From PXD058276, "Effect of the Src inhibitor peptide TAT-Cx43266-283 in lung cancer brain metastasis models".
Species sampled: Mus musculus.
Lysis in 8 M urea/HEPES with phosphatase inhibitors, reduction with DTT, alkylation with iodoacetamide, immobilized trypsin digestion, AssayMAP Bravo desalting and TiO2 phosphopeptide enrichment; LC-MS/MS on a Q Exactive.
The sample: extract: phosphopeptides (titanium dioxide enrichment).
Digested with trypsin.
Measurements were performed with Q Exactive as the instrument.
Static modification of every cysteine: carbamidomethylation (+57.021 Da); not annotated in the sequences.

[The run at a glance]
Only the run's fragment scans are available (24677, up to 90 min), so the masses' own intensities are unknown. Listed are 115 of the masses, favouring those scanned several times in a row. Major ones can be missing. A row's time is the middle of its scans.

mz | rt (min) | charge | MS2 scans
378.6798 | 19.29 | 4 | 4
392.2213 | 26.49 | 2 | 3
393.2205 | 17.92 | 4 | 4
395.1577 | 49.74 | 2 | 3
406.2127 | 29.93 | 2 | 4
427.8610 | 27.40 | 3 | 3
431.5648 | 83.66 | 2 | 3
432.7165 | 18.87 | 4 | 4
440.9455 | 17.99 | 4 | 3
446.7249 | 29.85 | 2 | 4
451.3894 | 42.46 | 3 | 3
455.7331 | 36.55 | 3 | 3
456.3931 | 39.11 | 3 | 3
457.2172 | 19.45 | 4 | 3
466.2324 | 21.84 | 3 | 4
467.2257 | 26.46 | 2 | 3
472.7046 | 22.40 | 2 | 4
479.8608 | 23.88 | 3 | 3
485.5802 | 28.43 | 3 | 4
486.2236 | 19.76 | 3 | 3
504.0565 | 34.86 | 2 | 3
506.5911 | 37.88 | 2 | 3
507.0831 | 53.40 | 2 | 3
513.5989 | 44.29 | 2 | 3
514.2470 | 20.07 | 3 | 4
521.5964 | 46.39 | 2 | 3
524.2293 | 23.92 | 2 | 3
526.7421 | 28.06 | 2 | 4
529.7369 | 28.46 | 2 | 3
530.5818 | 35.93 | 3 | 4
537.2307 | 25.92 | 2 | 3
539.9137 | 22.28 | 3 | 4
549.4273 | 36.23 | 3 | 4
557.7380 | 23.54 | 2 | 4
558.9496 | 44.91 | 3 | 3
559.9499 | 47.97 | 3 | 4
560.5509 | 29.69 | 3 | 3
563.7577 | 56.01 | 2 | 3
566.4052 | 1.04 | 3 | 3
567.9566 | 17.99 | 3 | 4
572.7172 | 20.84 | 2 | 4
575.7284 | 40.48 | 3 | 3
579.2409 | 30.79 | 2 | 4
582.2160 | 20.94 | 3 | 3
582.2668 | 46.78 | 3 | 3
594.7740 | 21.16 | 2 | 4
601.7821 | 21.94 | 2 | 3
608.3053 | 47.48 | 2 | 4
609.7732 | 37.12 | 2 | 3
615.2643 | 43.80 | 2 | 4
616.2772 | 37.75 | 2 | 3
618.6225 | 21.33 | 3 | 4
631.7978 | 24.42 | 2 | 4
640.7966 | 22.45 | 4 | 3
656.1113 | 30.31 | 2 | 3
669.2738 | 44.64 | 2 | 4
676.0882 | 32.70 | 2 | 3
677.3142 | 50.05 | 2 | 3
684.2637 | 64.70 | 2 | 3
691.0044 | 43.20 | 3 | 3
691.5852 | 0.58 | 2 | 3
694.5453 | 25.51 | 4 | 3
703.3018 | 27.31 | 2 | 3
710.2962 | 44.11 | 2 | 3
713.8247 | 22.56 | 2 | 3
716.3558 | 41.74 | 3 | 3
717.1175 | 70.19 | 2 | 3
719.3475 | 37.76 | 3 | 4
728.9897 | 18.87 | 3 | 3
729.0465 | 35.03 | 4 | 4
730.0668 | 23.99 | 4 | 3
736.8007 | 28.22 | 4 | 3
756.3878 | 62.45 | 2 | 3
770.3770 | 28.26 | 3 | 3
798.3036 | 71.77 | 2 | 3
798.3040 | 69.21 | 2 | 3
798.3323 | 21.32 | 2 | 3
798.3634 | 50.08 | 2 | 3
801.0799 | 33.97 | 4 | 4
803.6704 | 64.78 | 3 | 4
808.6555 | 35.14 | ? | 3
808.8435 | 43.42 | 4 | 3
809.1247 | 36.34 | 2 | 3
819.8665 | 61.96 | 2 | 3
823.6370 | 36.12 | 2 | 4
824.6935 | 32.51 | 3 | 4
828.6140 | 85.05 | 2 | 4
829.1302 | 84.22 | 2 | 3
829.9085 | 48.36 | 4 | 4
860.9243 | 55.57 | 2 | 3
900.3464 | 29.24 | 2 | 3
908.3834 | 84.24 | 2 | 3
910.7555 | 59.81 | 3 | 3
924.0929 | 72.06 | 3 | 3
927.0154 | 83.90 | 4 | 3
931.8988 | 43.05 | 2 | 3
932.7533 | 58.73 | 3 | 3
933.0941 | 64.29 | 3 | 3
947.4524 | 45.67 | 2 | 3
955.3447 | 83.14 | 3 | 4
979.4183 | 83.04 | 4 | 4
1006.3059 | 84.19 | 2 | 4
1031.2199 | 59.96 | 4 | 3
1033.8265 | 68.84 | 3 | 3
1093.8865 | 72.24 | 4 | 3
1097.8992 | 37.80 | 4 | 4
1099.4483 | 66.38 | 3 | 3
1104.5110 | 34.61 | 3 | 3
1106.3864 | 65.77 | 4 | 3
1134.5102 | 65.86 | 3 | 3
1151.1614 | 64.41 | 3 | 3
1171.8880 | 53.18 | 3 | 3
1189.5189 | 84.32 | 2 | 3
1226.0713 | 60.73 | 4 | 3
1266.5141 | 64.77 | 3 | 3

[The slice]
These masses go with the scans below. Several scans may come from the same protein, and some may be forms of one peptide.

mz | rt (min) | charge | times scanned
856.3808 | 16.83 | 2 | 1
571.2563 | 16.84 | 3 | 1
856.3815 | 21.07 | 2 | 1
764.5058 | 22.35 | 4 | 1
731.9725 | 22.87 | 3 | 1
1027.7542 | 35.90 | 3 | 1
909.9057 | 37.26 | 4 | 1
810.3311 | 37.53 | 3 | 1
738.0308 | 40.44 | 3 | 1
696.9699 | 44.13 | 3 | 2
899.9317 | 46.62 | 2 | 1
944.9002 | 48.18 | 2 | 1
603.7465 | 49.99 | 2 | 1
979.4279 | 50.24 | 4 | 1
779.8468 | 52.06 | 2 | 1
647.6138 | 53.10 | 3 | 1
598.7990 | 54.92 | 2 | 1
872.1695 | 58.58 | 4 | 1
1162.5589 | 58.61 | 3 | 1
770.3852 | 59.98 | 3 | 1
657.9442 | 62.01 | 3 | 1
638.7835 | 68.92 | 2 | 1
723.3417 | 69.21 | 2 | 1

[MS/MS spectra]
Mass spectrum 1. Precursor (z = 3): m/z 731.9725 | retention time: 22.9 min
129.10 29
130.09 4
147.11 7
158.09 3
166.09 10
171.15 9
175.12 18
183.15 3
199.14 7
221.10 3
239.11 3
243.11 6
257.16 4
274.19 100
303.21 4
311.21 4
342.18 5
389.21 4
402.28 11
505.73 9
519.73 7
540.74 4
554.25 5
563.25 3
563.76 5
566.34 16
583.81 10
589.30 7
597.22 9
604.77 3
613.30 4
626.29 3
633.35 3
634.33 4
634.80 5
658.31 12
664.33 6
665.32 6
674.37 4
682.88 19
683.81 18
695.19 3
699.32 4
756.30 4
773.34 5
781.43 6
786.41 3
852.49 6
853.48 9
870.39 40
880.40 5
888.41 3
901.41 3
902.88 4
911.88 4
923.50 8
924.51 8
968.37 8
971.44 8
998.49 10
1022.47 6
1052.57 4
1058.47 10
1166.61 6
Ion assignments: none
First choice: unidentified

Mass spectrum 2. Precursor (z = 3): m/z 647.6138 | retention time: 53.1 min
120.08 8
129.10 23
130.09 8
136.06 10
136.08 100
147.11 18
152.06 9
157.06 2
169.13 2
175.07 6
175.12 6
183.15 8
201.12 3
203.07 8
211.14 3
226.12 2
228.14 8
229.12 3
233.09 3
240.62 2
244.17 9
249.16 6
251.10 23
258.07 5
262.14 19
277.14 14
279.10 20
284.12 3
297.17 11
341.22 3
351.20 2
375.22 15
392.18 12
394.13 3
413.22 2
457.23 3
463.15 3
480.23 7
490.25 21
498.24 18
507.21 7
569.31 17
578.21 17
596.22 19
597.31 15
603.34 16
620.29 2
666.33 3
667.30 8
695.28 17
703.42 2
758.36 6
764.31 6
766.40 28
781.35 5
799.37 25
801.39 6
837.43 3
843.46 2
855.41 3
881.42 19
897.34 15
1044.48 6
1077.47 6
Ion assignments:
* 129.10 = y1-H2O+
* 130.09 = y1-NH3+
* 136.08 = immonium Y
* 147.11 = y1+
* 175.07 = SD-CO internal
* 201.12 = LD-CO internal
* 203.07 = SD internal
* 228.14 = b2+
* 229.12 = LD internal
* 251.10 = DY-CO internal
* 262.14 = y2+
* 279.10 = DY internal
* 297.17 = b3-H3PO4+
* 375.22 = y3+
* 392.18 = DYL internal
* 394.13 = DYD internal
* 457.23 = LDLD internal
* 490.25 = y4+
* 498.24 = b6-H3PO4+
* 507.21 = DYLD internal
* 578.21 = b6-H2O+
* 596.22 = b6+
* 597.31 = b7-H3PO4+
* 603.34 = y5+
* 695.28 = b7+
* 764.31 = b8-H2O+
* 766.40 = y6+
* 799.37 = b9-H3PO4+
* 881.42 = y7+
* 897.34 = b9+
* 1044.48 = y8+
* 1077.47 = b11-H3PO4+
First choice: RAS(+79.97)GSGVSDYDYLDLDK (highly likely) or RASGS(+79.97)GVSDYDYLDLDK (less likely)
From: E3 ubiquitin-protein ligase TRIM9 (Trim9, Q8C7M3)

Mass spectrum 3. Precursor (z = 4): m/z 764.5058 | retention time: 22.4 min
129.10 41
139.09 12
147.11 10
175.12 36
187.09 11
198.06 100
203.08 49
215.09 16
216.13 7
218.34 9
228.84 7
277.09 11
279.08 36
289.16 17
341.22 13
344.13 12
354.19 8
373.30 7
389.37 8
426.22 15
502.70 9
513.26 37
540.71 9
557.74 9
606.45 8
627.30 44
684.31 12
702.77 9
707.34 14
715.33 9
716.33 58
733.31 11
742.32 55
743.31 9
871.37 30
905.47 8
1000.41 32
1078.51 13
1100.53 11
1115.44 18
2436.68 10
Ion assignments: none
First choice: no confident match

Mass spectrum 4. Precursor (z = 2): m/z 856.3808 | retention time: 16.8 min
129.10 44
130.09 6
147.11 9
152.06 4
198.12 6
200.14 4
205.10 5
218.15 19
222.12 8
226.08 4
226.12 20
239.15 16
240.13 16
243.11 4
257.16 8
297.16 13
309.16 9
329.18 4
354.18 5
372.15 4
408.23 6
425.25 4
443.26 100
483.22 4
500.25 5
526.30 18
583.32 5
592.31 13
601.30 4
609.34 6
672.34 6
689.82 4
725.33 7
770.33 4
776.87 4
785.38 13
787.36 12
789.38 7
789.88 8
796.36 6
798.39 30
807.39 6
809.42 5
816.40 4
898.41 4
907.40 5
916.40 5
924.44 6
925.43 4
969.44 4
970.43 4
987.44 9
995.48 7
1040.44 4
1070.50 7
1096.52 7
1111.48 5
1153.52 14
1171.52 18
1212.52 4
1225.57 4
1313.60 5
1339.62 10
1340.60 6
Ion assignments:
* 129.10 = y1-H2O+
* 130.09 = y1-NH3+
* 147.11 = y1+
* 198.12 = PQ-CO internal
* 200.14 = y2-H2O+
* 218.15 = y2+
* 226.12 = PQ internal
* 239.15 = b2-H2O+
* 240.13 = b2-NH3+
* 243.11 = QN internal
* 257.16 = b2+
* 297.16 = PQA internal
* 329.18 = y3-NH3+
* 354.18 = b3-NH3+
* 372.15 = QNE internal
* 425.25 = y4-H2O+
* 443.26 = y4+
* 483.22 = b4-NH3+
* 500.25 = b4+
* 526.30 = y5-H3PO4+
* 601.30 = b5+
* 672.34 = b6+
* 725.33 = y6+
* 770.33 = b7-NH3+
* 787.36 = b7+
* 796.36 = y7+
* 807.39 = precursor-H3PO4++
* 907.40 = y8-H2O+
* 916.40 = b8+
* 987.44 = b9+
* 1040.44 = y9+
* 1111.48 = y10+
* 1171.52 = b11-H3PO4+
* 1212.52 = y11+
First choice: KQNETADEATT(+79.97)PQAK (almost certain)
From: Nucleolar and coiled-body phosphoprotein 1 (Nolc1, E9Q5C9)

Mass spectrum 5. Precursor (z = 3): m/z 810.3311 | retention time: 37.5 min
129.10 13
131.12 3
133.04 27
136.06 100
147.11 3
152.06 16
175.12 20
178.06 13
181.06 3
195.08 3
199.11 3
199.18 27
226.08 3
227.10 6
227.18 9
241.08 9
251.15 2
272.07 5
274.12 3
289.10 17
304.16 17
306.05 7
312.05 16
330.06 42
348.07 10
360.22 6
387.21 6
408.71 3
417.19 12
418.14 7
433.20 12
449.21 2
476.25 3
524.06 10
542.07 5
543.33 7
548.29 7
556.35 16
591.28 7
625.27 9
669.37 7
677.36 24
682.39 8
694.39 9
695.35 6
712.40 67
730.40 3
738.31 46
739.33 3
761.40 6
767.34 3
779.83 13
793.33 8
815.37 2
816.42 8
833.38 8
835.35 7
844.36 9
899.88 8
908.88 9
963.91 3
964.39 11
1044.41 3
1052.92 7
Ion assignments:
* 133.04 = immonium C(cam)
* 175.12 = y1+
* 199.18 = a2+
* 227.18 = b2+
* 304.16 = y2+
* 387.21 = b3+
* 417.19 = y6++
* 418.14 = CQE internal
* 433.20 = y3+
* 625.27 = y10++
* 738.31 = y12++
* 779.83 = y13-H3PO4++
* 815.37 = y6-H2O+
* 833.38 = y6+
* 844.36 = y14-H3PO4++
* 908.88 = y15-H3PO4++
* 1052.92 = y17-H3PO4++
First choice: LLCQEET(+79.97)PEATEDERDEER (almost certain)
From: RNA N(6)-adenosine-methyltransferase METTL16 (Mettl16, Q9CQG2)

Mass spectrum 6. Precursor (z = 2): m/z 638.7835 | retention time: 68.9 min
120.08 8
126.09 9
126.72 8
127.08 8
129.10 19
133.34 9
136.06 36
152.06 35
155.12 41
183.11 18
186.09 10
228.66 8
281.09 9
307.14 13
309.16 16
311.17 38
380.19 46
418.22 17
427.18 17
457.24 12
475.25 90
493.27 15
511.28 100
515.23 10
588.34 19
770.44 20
Ion assignments:
* 129.10 = y1-H2O+
* 183.11 = b2-H3PO4+
* 281.09 = b2+
* 311.17 = b3-H3PO4+
* 418.22 = y4+
* 457.24 = y5-H2O+
* 475.25 = y5+
* 588.34 = y6+
* 770.44 = y8-H3PO4+
First choice: S(+79.97)LQS(+79.97)LLGPSSK (almost certain)
From: Coronin-7 (Coro7, Q9D2V7)

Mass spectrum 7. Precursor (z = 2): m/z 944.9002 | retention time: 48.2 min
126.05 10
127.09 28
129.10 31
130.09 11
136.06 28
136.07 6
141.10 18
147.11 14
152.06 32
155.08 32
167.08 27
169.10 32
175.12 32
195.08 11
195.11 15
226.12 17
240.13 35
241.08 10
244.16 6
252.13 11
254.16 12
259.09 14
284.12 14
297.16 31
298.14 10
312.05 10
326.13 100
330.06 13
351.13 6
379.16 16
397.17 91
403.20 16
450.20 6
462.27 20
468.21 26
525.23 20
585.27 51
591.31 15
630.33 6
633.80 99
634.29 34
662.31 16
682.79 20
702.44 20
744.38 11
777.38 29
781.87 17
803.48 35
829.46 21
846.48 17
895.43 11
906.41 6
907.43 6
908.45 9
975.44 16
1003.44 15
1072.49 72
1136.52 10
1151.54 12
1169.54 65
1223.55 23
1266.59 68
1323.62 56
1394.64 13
Ion assignments:
* 127.09 = GP-CO internal
* 141.10 = PA-CO internal
* 155.08 = GP internal
* 169.10 = PA internal
* 175.12 = y1+
* 195.11 = PP internal
* 226.12 = AGP internal
* 240.13 = PAA internal
* 241.08 = EE-H2O internal
* 252.13 = GPP internal
* 259.09 = EE internal
* 284.12 = DPA internal
* 297.16 = PAAG internal
* 298.14 = a3+
* 326.13 = b3+
* 379.16 = b4-H2O+
* 397.17 = b4+
* 450.20 = b5-H2O+
* 462.27 = y4+
* 468.21 = b5+
* 525.23 = b6+
* 585.27 = y11-H3PO4++
* 591.31 = y5+
* 633.80 = y12-H3PO4++
* 662.31 = y13-H3PO4++
* 682.79 = y12++
* 777.38 = y7+
* 781.87 = y16-H3PO4++
* 906.41 = y8+
* 975.44 = y9-H3PO4+
* 1072.49 = y10-H3PO4+
* 1169.54 = y11-H3PO4+
* 1266.59 = y12-H3PO4+
* 1323.62 = y13-H3PO4+
* 1394.64 = y14-H3PO4+
First choice: (+42.01)-ADPAAGPPPS(+79.97)EGEESTVR (almost certain)
From: Isoform Beta-II of Protein kinase C beta type (Prkcb, P68404-2) (or a close relative)

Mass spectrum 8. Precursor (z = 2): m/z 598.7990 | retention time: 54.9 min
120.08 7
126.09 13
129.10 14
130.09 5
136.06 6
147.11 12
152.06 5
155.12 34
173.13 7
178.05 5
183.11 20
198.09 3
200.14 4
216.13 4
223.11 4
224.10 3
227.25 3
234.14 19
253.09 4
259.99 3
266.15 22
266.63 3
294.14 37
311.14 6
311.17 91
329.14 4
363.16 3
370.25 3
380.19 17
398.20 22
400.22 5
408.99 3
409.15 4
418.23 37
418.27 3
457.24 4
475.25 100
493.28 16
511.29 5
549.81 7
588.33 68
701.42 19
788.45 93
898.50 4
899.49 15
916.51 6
Relative to scan 6, the neutral mass is about 79.97 Da lighter. The peaks in common include that scan's y4+, y5+ and y6+.
Ion assignments:
* 129.10 = y1-H2O+
* 130.09 = y1-NH3+
* 147.11 = y1+
* 183.11 = b2-H3PO4+
* 216.13 = y2-H2O+
* 234.14 = y2+
* 253.09 = a2+
* 311.17 = b3-H3PO4+
* 329.14 = GPSS internal
* 398.20 = b4-H3PO4+
* 400.22 = y4-H2O+
* 409.15 = b3+
* 418.23 = y4+
* 457.24 = y5-H2O+
* 475.25 = y5+
* 511.29 = b5-H3PO4+
* 549.81 = precursor-H3PO4++
* 588.33 = y6+
* 701.42 = y7+
* 788.45 = y8+
* 898.50 = y9-H2O+
* 899.49 = y9-NH3+
* 916.51 = y9+
First choice: S(+79.97)LQSLLGPSSK (almost certain)
From: Coronin-7 (Coro7, Q9D2V7)

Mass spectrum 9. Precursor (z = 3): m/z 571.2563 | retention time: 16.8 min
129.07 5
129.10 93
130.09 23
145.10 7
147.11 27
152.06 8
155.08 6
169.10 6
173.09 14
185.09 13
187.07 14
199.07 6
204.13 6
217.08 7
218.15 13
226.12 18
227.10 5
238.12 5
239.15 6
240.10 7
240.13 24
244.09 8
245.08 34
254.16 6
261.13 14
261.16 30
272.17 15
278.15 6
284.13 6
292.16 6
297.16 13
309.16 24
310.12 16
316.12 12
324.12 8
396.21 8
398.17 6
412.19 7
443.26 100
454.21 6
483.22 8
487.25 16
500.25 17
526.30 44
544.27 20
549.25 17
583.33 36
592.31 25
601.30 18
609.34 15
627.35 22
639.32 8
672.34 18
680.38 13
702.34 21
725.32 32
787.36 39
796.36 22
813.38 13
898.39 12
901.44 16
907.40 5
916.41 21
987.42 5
The same neutral mass as scan 4, at another charge and at about the same time. Shared peaks include scan 4's b6+, b7+, b8+, y1+, y2+, y4+, y6+ and y7+.
Ion assignments:
* 129.10 = y1-H2O+
* 130.09 = y1-NH3+
* 145.10 = TA-CO internal
* 147.11 = y1+
* 155.08 = TA-H2O internal
* 173.09 = TA internal
* 187.07 = AD internal
* 217.08 = DE-CO internal
* 218.15 = y2+
* 226.12 = PQ internal
* 239.15 = b2-H2O+
* 240.13 = b2-NH3+
* 244.09 = NE internal
* 245.08 = DE internal
* 297.16 = PQA internal
* 316.12 = ADE internal
* 443.26 = y4+
* 454.21 = y8-H2O++
* 483.22 = b4-NH3+
* 500.25 = b4+
* 526.30 = y5-H3PO4+
* 601.30 = b5+
* 627.35 = y6-H3PO4+
* 672.34 = b6+
* 725.32 = y6+
* 787.36 = b7+
* 796.36 = y7+
* 898.39 = b8-H2O+
* 907.40 = y8-H2O+
* 916.41 = b8+
First choice: KQNETADEATT(+79.97)PQAK (highly likely)
From: Nucleolar and coiled-body phosphoprotein 1 (Nolc1, E9Q5C9)

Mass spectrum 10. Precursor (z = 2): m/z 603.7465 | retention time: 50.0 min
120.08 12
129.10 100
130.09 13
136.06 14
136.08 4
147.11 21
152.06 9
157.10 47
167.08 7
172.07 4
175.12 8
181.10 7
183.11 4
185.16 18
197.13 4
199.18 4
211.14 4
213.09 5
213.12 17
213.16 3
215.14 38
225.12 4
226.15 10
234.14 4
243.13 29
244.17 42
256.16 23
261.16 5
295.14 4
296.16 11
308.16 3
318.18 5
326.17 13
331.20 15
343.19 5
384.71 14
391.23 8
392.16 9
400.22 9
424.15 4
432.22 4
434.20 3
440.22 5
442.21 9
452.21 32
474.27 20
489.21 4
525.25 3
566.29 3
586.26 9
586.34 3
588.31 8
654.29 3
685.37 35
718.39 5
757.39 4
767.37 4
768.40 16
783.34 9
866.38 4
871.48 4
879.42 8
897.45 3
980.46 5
Ion assignments:
* 120.08 = immonium F
* 129.10 = y1-H2O+
* 130.09 = y1-NH3+
* 147.11 = y1+
* 215.14 = a2+
* 225.12 = b2-H2O+
* 226.15 = y2-H2O+
* 243.13 = b2+
* 244.17 = y2+
* 326.17 = b3-H3PO4+
* 343.19 = y6-H3PO4++
* 391.23 = y3+
* 424.15 = b3+
* 474.27 = y4-H3PO4+
* 588.31 = y5-H3PO4+
* 685.37 = y6-H3PO4+
* 783.34 = y6+
* 866.38 = y7-H3PO4+
First choice: LET(+79.97)PNT(+79.97)FPK (almost certain)
From: Nucleolar and coiled-body phosphoprotein 1 (Nolc1, E9Q5C9)

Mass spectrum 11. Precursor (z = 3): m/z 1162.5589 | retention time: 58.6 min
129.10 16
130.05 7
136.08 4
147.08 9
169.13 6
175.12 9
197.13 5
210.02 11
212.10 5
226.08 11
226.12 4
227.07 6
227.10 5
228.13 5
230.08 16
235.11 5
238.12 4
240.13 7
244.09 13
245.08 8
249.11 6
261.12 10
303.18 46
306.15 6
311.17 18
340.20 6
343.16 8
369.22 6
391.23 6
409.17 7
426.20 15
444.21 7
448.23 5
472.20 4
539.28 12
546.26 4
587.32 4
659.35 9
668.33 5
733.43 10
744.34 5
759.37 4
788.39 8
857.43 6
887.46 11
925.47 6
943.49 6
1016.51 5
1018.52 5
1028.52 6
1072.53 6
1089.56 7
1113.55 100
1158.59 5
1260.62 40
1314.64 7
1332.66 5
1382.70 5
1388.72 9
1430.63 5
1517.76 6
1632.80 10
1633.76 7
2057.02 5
Ion assignments:
* 169.13 = PV-CO internal
* 175.12 = y1+
* 197.13 = PV internal
* 212.10 = PN internal
* 227.07 = DE-H2O internal
* 227.10 = EP internal
* 228.13 = IN internal
* 244.09 = b3-H3PO4+
* 245.08 = DE internal
* 303.18 = y2+
* 311.17 = PNV internal
* 343.16 = NID internal
* 448.23 = PNVH internal
* 472.20 = NIDE internal
* 539.28 = PVNID internal
* 546.26 = y4+
* 659.35 = y5+
* 668.33 = PVNIDE internal
* 788.39 = y6+
* 887.46 = y7+
* 1028.52 = y17++
* 1113.55 = y9+
* 1260.62 = y10+
* 1332.66 = b13-H3PO4+
* 1388.72 = y11+
* 1430.63 = b13+
* 1517.76 = y12+
First choice: S(+79.97)SSAPNVHINTIEPVNIDEKFPEVELQDQR (less likely) or SSS(+79.97)APNVHINTIEPVNIDEKFPEVELQDQR (less likely) or SSSAPNVHINT(+79.97)IEPVNIDEKFPEVELQDQR (less likely) or SS(+79.97)SAPNVHINTIEPVNIDEKFPEVELQDQR (less likely)
From: a variant or close relative of Serine/threonine-protein kinase B-raf (Braf, P28028)

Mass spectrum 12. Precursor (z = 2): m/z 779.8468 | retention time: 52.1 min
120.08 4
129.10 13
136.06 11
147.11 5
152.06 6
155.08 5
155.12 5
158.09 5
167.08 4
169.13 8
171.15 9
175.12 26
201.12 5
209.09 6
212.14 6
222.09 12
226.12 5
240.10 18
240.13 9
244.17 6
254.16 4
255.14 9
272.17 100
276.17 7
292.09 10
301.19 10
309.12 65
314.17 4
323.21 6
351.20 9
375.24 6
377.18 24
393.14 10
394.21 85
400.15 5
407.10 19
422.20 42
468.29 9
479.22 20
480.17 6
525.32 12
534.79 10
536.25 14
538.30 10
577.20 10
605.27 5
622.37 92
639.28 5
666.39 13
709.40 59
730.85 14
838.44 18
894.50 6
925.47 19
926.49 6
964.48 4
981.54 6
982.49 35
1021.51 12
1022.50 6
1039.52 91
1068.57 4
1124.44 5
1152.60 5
Ion assignments:
* 155.08 = PG internal
* 158.09 = y1-NH3+
* 175.12 = y1+
* 222.09 = b2-H2O+
* 240.10 = b2+
* 254.16 = y2-H2O+
* 255.14 = y2-NH3+
* 272.17 = y2+
* 309.12 = b3-H3PO4+
* 351.20 = PGPV internal
* 407.10 = b3+
* 422.20 = b4-H3PO4+
* 468.29 = y4+
* 479.22 = b5-H3PO4+
* 525.32 = y5+
* 536.25 = b6-H3PO4+
* 577.20 = b5+
* 622.37 = y6+
* 709.40 = y7+
* 730.85 = precursor-H3PO4++
* 838.44 = y8+
* 925.47 = y9+
* 964.48 = y10-H2O+
* 982.49 = y10+
* 1021.51 = y11-H2O+
* 1039.52 = y11+
* 1152.60 = y12+
First choice: (-17.03)-QQS(+79.97)LGGSESPGPVPR (almost certain)
From: FHF complex subunit HOOK-interacting protein 1B (Fhip1b, Q3U2I3)

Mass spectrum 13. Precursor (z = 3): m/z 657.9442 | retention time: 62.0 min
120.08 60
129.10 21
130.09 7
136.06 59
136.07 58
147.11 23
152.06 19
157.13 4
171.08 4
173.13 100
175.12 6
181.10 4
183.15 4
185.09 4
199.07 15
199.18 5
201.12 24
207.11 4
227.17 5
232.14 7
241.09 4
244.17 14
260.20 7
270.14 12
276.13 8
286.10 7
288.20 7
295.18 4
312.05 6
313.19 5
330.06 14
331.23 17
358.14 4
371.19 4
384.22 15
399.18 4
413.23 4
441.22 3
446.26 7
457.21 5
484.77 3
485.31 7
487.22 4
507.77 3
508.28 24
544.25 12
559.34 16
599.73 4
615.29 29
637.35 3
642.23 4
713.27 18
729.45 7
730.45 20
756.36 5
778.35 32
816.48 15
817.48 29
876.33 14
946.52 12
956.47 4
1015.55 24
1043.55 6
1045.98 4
Ion assignments:
* 120.08 = immonium F
* 129.10 = y1-H2O+
* 130.09 = y1-NH3+
* 136.07 = immonium Y
* 147.11 = y1+
* 244.17 = y2+
* 276.13 = b3+
* 313.19 = y3-H3PO4+
* 384.22 = y4-H3PO4+
* 544.25 = y5-H3PO4+
* 615.29 = y6-H3PO4+
* 642.23 = y5+
* 713.27 = y6+
* 778.35 = y7-H3PO4+
* 876.33 = y7+
First choice: AGFQTEDFSLYACAS(+79.97)PK (almost certain)
From: Serine/threonine-protein kinase B-raf (Braf, P28028)

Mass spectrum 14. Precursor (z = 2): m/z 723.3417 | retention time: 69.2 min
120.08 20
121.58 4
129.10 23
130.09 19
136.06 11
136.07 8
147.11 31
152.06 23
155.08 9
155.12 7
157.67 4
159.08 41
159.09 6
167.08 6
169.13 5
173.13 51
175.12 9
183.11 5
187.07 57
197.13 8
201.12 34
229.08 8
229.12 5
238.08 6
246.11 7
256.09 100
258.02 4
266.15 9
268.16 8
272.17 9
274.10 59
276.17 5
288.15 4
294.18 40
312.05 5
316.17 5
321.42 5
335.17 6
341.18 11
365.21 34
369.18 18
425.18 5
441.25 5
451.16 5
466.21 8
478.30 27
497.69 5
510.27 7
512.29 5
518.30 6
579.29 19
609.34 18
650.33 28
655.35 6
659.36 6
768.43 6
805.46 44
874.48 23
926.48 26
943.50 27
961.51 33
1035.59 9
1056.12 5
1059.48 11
Ion assignments:
* 120.08 = immonium F
* 129.10 = y1-H2O+
* 130.09 = y1-NH3+
* 147.11 = y1+
* 159.08 = a2+
* 169.13 = PV-CO internal
* 173.13 = SL-CO internal
* 183.11 = SL-H2O internal
* 187.07 = b2+
* 197.13 = PV internal
* 201.12 = SL internal
* 246.11 = a3+
* 256.09 = b3-H2O+
* 274.10 = b3+
* 276.17 = y2-H2O+
* 288.15 = SLS internal
* 294.18 = y2+
* 316.17 = MLA internal
* 365.21 = y3+
* 369.18 = b4-H2O+
* 441.25 = PVML internal
* 478.30 = y4+
* 609.34 = y5+
* 659.36 = PVMLAF internal
* 805.46 = y7+
* 874.48 = y8-H3PO4+
* 961.51 = y9-H3PO4+
* 1059.48 = y9+
First choice: DASLSS(+79.97)PVMLAFK (highly likely) or DASLS(+79.97)SPVMLAFK (less likely)
From: Translin-associated protein X (Tsnax, Q9QZE7)

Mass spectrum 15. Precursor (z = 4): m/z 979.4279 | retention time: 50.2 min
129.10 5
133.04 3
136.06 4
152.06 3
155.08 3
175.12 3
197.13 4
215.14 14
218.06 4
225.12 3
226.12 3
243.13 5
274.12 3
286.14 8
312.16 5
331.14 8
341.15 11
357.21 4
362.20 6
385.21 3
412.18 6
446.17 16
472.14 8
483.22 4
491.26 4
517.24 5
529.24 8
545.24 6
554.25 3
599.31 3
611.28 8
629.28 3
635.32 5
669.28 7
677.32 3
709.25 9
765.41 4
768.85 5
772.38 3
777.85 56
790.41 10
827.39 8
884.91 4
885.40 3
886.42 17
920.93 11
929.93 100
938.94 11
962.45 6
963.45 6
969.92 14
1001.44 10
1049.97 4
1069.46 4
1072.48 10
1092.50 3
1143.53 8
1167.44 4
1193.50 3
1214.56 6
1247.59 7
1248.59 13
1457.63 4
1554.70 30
Ion assignments:
* 129.10 = y1-H2O+
* 133.04 = immonium C(cam)
* 215.14 = a2+
* 225.12 = b2-H2O+
* 243.13 = b2+
* 286.14 = DVA internal
* 312.16 = b3-H2O+
* 331.14 = LCG internal
* 341.15 = PGGE internal
* 362.20 = y3+
* 385.21 = GLDV internal
* 412.18 = PGGEA internal
* 446.17 = CGLD internal
* 483.22 = PGGEAA internal
* 635.32 = y5+
* 768.85 = y16-H2O++
* 772.38 = y6+
* 777.85 = y16++
* 827.39 = y17++
* 884.91 = y18++
* 886.42 = y8+
* 1001.44 = y9+
* 1049.97 = y21++
* 1072.48 = y10+
* 1143.53 = y11+
* 1214.56 = y12+
* 1457.63 = y15+
* 1554.70 = y16+
First choice: ELSSGQDVAHS(+79.97)PQESALCGLDVPGGEAAADGGHCLSQK (about even) or ELSSGQDVAHSPQES(+79.97)ALCGLDVPGGEAAADGGHCLSQK (less likely) or ELS(+79.97)SGQDVAHSPQESALCGLDVPGGEAAADGGHCLSQK (less likely) or ELSS(+79.97)GQDVAHSPQESALCGLDVPGGEAAADGGHCLSQK (less likely)
From: RNA N(6)-adenosine-methyltransferase METTL16 (Mettl16, Q9CQG2)

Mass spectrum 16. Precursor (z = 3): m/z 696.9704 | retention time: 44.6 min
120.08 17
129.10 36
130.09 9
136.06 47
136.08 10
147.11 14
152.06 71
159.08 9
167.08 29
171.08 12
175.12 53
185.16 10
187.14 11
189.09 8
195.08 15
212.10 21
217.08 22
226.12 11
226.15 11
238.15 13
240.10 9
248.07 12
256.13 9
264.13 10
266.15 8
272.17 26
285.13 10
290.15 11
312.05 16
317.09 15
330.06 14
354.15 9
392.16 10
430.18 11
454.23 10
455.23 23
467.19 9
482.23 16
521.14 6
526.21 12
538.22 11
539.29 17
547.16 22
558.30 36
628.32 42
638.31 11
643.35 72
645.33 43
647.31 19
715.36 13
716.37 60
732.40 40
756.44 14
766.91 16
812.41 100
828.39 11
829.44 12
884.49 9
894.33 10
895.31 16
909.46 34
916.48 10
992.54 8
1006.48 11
Ion assignments:
* 175.12 = y1+
* 248.07 = b2+
* 317.09 = b3-H2O+
* 430.18 = b4-H2O+
* 558.30 = y5+
* 645.33 = y6+
* 716.37 = y7+
* 829.44 = y8+
* 916.48 = y9+
First choice: SCSIDTS(+79.97)PGTSSLASPASQR (about even) or SCSIDTSPGTS(+79.97)SLASPASQR (less likely) or SCS(+79.97)IDTSPGTSSLASPASQR (less likely) or SCSIDTSPGT(+79.97)SSLASPASQR (less likely)
From: LIM domain kinase 1 (Limk1, P53668), if the peptide is right

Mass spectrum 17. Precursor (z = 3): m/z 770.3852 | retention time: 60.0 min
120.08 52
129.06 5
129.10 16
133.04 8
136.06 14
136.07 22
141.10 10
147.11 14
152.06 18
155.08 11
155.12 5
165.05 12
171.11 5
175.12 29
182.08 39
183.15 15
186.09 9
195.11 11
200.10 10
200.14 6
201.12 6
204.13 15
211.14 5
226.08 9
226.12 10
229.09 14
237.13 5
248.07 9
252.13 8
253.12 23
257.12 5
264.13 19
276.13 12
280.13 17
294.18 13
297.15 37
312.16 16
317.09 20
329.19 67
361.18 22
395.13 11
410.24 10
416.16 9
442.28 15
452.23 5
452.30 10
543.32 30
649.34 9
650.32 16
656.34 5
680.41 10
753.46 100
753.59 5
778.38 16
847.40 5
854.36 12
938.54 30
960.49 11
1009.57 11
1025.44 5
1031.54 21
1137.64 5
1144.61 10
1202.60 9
Ion assignments:
* 120.08 = immonium F
* 129.06 = GA internal
* 133.04 = immonium C(cam)
* 155.08 = PG internal
* 175.12 = y1+
* 183.15 = PL-CO internal
* 186.09 = GQ internal
* 200.10 = GAA internal
* 211.14 = PL internal
* 226.12 = QP internal
* 248.07 = SC internal
* 257.12 = AGQ internal
* 276.13 = FGA internal
* 312.16 = y3-NH3+
* 329.19 = y3+
* 442.28 = y4+
* 452.30 = b4-H3PO4+
* 543.32 = y5+
* 649.34 = b5+
* 680.41 = b6-H3PO4+
* 753.46 = y7+
* 778.38 = b6+
* 847.40 = b7-H2O+
* 938.54 = y9+
* 1009.57 = y10+
* 1025.44 = b8+
* 1137.64 = y12+
* 1202.60 = b11-H3PO4+
First choice: RIS(+79.97)IVESCFGAAGQPLTIPGR (almost certain)
From: Pleckstrin homology domain-containing family F member 2 (Plekhf2, Q91WB4)

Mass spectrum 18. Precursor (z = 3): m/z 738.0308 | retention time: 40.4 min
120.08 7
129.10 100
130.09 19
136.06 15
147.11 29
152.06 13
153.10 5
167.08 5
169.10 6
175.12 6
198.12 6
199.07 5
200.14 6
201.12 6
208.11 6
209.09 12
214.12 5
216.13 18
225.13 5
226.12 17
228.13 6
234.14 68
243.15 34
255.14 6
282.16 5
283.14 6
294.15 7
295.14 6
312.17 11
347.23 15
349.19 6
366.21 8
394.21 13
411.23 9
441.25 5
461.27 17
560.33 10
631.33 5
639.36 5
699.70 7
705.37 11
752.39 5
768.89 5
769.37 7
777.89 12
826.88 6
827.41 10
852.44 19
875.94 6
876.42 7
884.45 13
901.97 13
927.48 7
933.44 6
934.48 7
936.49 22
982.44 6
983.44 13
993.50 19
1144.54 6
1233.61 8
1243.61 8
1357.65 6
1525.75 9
Ion assignments:
* 129.10 = y1-H2O+
* 130.09 = y1-NH3+
* 147.11 = y1+
* 169.10 = PA internal
* 200.14 = IN-CO internal
* 201.12 = SI internal
* 214.12 = VN internal
* 216.13 = y2-H2O+
* 225.13 = b2-H2O+
* 226.12 = b2-NH3+
* 228.13 = IN internal
* 234.14 = y2+
* 243.15 = b2+
* 312.17 = b3-H3PO4+
* 347.23 = y3+
* 411.23 = b4-H3PO4+
* 441.25 = b8-H3PO4++
* 461.27 = y4+
* 560.33 = y5+
* 705.37 = precursor-H3PO4+++
* 752.39 = y14++
* 777.89 = b15-H3PO4++
* 826.88 = b15++
* 852.44 = y16++
* 884.45 = b17-H3PO4++
* 901.97 = y17++
* 933.44 = b17++
* 934.48 = y9+
* 936.49 = y18-H3PO4++
* 993.50 = y19-H3PO4++
* 1233.61 = y12+
First choice: KNS(+79.97)VSINRPAMSASEVNISK (almost certain)
From: Triacylglycerol hydrolase DDHD2 (Ddhd2, Q80Y98)

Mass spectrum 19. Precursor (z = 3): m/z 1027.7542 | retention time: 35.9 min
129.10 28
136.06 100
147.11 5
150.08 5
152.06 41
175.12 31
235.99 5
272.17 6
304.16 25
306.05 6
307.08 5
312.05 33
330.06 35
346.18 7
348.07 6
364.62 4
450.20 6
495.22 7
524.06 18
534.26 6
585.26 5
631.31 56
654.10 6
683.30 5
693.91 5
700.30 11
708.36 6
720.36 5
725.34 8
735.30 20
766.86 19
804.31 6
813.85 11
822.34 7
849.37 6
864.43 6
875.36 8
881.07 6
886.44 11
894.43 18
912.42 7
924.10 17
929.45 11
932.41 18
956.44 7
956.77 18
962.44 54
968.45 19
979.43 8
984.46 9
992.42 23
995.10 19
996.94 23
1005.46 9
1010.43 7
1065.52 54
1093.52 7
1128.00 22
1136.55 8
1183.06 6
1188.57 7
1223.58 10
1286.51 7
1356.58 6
Ion assignments:
* 175.12 = y1+
* 304.16 = y2+
* 534.26 = y4+
* 585.26 = b5+
* 631.31 = y5+
* 700.30 = b6+
* 813.85 = b14++
* 849.37 = b15++
* 894.43 = y8-H3PO4+
* 932.41 = b17-H3PO4++
* 992.42 = y8+
* 995.10 = precursor-H3PO4+++
First choice: DEPSRDEPSQEAERAPS(+79.97)QPPS(+79.97)PTEER (highly likely)
From: Gem-associated protein 5 (Gemin5, Q8BX17)

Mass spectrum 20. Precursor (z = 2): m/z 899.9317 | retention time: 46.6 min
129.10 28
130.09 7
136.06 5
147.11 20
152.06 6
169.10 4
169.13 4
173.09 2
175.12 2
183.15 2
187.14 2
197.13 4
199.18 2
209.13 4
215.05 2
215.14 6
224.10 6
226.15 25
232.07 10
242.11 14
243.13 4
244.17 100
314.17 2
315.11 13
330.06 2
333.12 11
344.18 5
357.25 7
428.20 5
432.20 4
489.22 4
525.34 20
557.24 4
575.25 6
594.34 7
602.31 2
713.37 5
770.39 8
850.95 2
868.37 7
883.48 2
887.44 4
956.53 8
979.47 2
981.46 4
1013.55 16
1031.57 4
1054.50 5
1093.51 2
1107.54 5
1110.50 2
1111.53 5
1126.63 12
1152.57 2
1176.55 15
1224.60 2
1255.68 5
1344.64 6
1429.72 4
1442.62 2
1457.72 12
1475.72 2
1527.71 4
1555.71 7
Ion assignments:
* 129.10 = y1-H2O+
* 130.09 = y1-NH3+
* 147.11 = y1+
* 169.10 = PA internal
* 187.14 = TL-CO internal
* 197.13 = TL-H2O internal
* 215.14 = TL internal
* 226.15 = y2-H2O+
* 232.07 = b2+
* 243.13 = LE internal
* 244.17 = y2+
* 315.11 = b3-H2O+
* 333.12 = b3+
* 344.18 = TLE internal
* 357.25 = y3+
* 428.20 = b4-H2O+
* 525.34 = y5+
* 557.24 = b5-H2O+
* 575.25 = b5+
* 850.95 = precursor-H3PO4++
* 956.53 = y9-H3PO4+
* 979.47 = b9+
* 1013.55 = y10-H3PO4+
* 1054.50 = y9+
* 1093.51 = y10-H2O+
* 1107.54 = b10+
* 1111.53 = y10+
* 1126.63 = y11-H3PO4+
* 1176.55 = b11-H3PO4+
* 1224.60 = y11+
* 1255.68 = y12-H3PO4+
* 1344.64 = b13-H3PO4+
* 1442.62 = b13+
* 1457.72 = b14-H3PO4+
* 1555.71 = b14+
First choice: ACTLELGPHQS(+79.97)PALPK (almost certain)
From: FERM, ARHGEF and pleckstrin domain-containing protein 1 (Farp1, F8VPU2)

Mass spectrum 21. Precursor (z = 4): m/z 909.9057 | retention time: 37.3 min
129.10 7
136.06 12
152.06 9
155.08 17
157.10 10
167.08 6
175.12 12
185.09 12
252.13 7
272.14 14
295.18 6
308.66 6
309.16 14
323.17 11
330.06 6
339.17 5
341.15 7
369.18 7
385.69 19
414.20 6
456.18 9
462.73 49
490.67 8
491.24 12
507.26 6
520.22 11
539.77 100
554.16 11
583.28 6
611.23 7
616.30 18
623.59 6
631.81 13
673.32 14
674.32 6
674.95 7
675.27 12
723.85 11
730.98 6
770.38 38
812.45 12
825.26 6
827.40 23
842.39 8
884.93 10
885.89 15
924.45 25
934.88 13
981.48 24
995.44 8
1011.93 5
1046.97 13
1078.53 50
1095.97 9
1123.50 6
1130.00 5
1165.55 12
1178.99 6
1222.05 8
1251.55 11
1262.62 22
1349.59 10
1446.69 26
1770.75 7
Ion assignments:
* 155.08 = PG internal
* 157.10 = PS-CO internal
* 167.08 = PS-H2O internal
* 175.12 = y1+
* 185.09 = PS internal
* 252.13 = PGP internal
* 272.14 = b2+
* 308.66 = y6++
* 309.16 = PGPG internal
* 323.17 = PGPA internal
* 339.17 = PSPG internal
* 341.15 = b3-H3PO4+
* 369.18 = PSPS internal
* 385.69 = y8++
* 414.20 = y9++
* 456.18 = b4-H3PO4+
* 462.73 = y10++
* 490.67 = b8++
* 491.24 = y11++
* 507.26 = PGPAPS internal
* 520.22 = PGGHGN internal
* 539.77 = y12++
* 554.16 = b4+
* 583.28 = y13++
* 611.23 = b10++
* 616.30 = y6+
* 623.59 = b17+++
* 631.81 = y14++
* 673.32 = y7+
* 674.95 = b19+++
* 675.27 = b11++
* 723.85 = y16++
* 730.98 = b21+++
* 770.38 = y8+
* 825.26 = b7-H2O+
* 827.40 = y9+
* 884.93 = y20++
* 885.89 = b17-H3PO4++
* 924.45 = y10+
* 934.88 = b17++
* 981.48 = y11+
* 995.44 = b9-H3PO4+
* 1011.93 = b19++
* 1046.97 = b21-H3PO4++
* 1078.53 = y12+
* 1095.97 = b21++
* 1123.50 = b10-H3PO4+
* 1165.55 = y13+
* 1178.99 = b23-H2O++
* 1251.55 = b11-H3PO4+
* 1262.62 = y14+
* 1446.69 = y16+
* 1770.75 = b17-H3PO4+
First choice: RDS(+79.97)DMASHIQQPGGHGNPGPAPSPSPGPGPGPGASER (almost certain)
From: Asc-type amino acid transporter 1 (Slc7a10, P63115)

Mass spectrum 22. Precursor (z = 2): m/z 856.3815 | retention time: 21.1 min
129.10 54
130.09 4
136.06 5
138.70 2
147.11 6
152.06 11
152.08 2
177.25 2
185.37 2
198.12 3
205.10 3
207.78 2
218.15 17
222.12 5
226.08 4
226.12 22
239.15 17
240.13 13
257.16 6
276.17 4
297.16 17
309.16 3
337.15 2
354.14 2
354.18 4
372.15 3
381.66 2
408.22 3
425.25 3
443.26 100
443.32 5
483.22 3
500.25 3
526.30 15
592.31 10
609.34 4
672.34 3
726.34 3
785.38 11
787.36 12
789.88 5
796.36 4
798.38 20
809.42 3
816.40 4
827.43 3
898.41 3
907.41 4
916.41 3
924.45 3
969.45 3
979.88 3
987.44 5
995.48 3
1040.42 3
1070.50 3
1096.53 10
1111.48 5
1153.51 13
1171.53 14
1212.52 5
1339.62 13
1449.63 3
The same neutral mass as scan 9, in a different charge state, but 4 min later. Shared peaks include that scan's b4+, b6+, b7+, b8+, y1+, y2+, y4+ and y7+.
Ion assignments:
* 129.10 = y1-H2O+
* 130.09 = y1-NH3+
* 147.11 = y1+
* 198.12 = PQ-CO internal
* 218.15 = y2+
* 226.12 = PQ internal
* 239.15 = b2-H2O+
* 240.13 = b2-NH3+
* 257.16 = b2+
* 297.16 = PQA internal
* 354.14 = QNE-H2O internal
* 354.18 = b3-NH3+
* 372.15 = QNE internal
* 425.25 = y4-H2O+
* 443.26 = y4+
* 483.22 = b4-NH3+
* 500.25 = b4+
* 526.30 = y5-H3PO4+
* 672.34 = b6+
* 787.36 = b7+
* 796.36 = y7+
* 827.43 = y8-H3PO4+
* 916.41 = b8+
* 987.44 = b9+
* 1040.42 = y9+
* 1111.48 = y10+
* 1171.53 = b11-H3PO4+
* 1212.52 = y11+
First choice: KQNETADEATT(+79.97)PQAK (almost certain)
From: Nucleolar and coiled-body phosphoprotein 1 (Nolc1, E9Q5C9)

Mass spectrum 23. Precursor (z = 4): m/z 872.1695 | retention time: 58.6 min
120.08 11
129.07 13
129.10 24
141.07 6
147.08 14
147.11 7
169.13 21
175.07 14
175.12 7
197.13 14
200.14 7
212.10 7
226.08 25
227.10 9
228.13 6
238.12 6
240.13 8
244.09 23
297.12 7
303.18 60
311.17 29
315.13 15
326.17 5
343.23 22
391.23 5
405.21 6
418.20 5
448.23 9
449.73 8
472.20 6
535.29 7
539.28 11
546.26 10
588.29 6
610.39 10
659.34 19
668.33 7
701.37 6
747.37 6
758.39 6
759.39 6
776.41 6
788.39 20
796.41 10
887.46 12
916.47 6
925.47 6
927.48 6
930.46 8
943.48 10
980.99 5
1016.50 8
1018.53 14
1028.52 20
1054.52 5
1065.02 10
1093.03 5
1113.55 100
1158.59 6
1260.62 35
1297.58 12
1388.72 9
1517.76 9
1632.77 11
Ion assignments:
* 120.08 = immonium F
* 147.08 = a2+
* 169.13 = PV-CO internal
* 175.07 = b2+
* 175.12 = y1+
* 197.13 = PV internal
* 200.14 = IN-CO internal
* 212.10 = PN internal
* 227.10 = EP internal
* 228.13 = IN internal
* 244.09 = b3-H3PO4+
* 303.18 = y2+
* 311.17 = PNV internal
* 315.13 = b4-H3PO4+
* 326.17 = EPV internal
* 405.21 = EKF internal
* 418.20 = y3+
* 448.23 = PNVH internal
* 472.20 = NIDE internal
* 539.28 = PVNID internal
* 546.26 = y4+
* 659.34 = y5+
* 668.33 = PVNIDE internal
* 759.39 = y12++
* 788.39 = y6+
* 887.46 = y7+
* 930.46 = y15++
* 1016.50 = y8+
* 1028.52 = y17++
* 1093.03 = y18++
* 1113.55 = y9+
* 1260.62 = y10+
* 1388.72 = y11+
* 1517.76 = y12+
* 1632.77 = y13+
First choice: SSS(+79.97)APNVHINTIEPVNIDEKFPEVELQDQR (about even) or SSSAPNVHINT(+79.97)IEPVNIDEKFPEVELQDQR (less likely)
From: a variant or close relative of Serine/threonine-protein kinase B-raf (Braf, P28028)

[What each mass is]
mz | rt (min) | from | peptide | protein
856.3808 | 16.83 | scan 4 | KQNETADEATT(+79.97)PQAK | Nolc1
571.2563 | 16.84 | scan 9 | KQNETADEATT(+79.97)PQAK | Nolc1
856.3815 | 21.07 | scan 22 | KQNETADEATT(+79.97)PQAK | Nolc1
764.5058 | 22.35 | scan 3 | no label | -
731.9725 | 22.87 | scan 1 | no label | -
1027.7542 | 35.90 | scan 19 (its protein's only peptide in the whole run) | DEPSRDEPSQEAERAPS(+79.97)QPPS(+79.97)PTEER | Gemin5 (rests on one peptide)
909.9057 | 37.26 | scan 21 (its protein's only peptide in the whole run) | RDS(+79.97)DMASHIQQPGGHGNPGPAPSPSPGPGPGPGASER | Slc7a10 (rests on one peptide)
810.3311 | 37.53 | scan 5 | LLCQEET(+79.97)PEATEDERDEER | Mettl16
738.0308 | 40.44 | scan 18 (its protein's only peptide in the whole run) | KNS(+79.97)VSINRPAMSASEVNISK | Ddhd2 (rests on one peptide)
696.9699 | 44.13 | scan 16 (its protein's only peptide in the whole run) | SCSIDTS(+79.97)PGTSSLASPASQR (only a guess) | Limk1, if the peptide is right (rests on one peptide)
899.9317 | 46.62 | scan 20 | ACTLELGPHQS(+79.97)PALPK | Farp1
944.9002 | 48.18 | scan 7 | (+42.01)-ADPAAGPPPS(+79.97)EGEESTVR | Prkcb (or a close relative)
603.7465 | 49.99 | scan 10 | LET(+79.97)PNT(+79.97)FPK | Nolc1
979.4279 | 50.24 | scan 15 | ELSSGQDVAHS(+79.97)PQESALCGLDVPGGEAAADGGHCLSQK (site uncertain) | Mettl16
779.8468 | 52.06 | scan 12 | (-17.03)-QQS(+79.97)LGGSESPGPVPR | Fhip1b
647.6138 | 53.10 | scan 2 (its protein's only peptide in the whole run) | RAS(+79.97)GSGVSDYDYLDLDK (site uncertain) | Trim9 (rests on one peptide)
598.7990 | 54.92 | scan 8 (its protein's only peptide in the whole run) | S(+79.97)LQSLLGPSSK | Coro7 (rests on one peptide)
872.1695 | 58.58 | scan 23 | SSS(+79.97)APNVHINTIEPVNIDEKFPEVELQDQR (site uncertain) | a variant or close relative of Braf
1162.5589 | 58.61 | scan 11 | S(+79.97)SSAPNVHINTIEPVNIDEKFPEVELQDQR (site uncertain) | a variant or close relative of Braf
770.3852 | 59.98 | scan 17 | RIS(+79.97)IVESCFGAAGQPLTIPGR | Plekhf2
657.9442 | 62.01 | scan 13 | AGFQTEDFSLYACAS(+79.97)PK | Braf
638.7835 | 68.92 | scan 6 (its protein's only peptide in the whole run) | S(+79.97)LQS(+79.97)LLGPSSK | Coro7 (rests on one peptide)
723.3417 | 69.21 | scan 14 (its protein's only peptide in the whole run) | DASLSS(+79.97)PVMLAFK (site uncertain) | Tsnax (rests on one peptide)

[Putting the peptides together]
- Scans 4, 9, 10 and 22: 2 peptides of Nucleolar and coiled-body phosphoprotein 1 (Nolc1, E9Q5C9). These scans cover residues 590-604 and 608-616 of its 702 residues.
- Scans 5 and 15: 2 peptides of RNA N(6)-adenosine-methyltransferase METTL16 (Mettl16, Q9CQG2). These scans cover residues 415-471 of its 553 residues.
- Scans 11, 13 and 23: 2 peptides of Serine/threonine-protein kinase B-raf (Braf, P28028) or of its close relatives.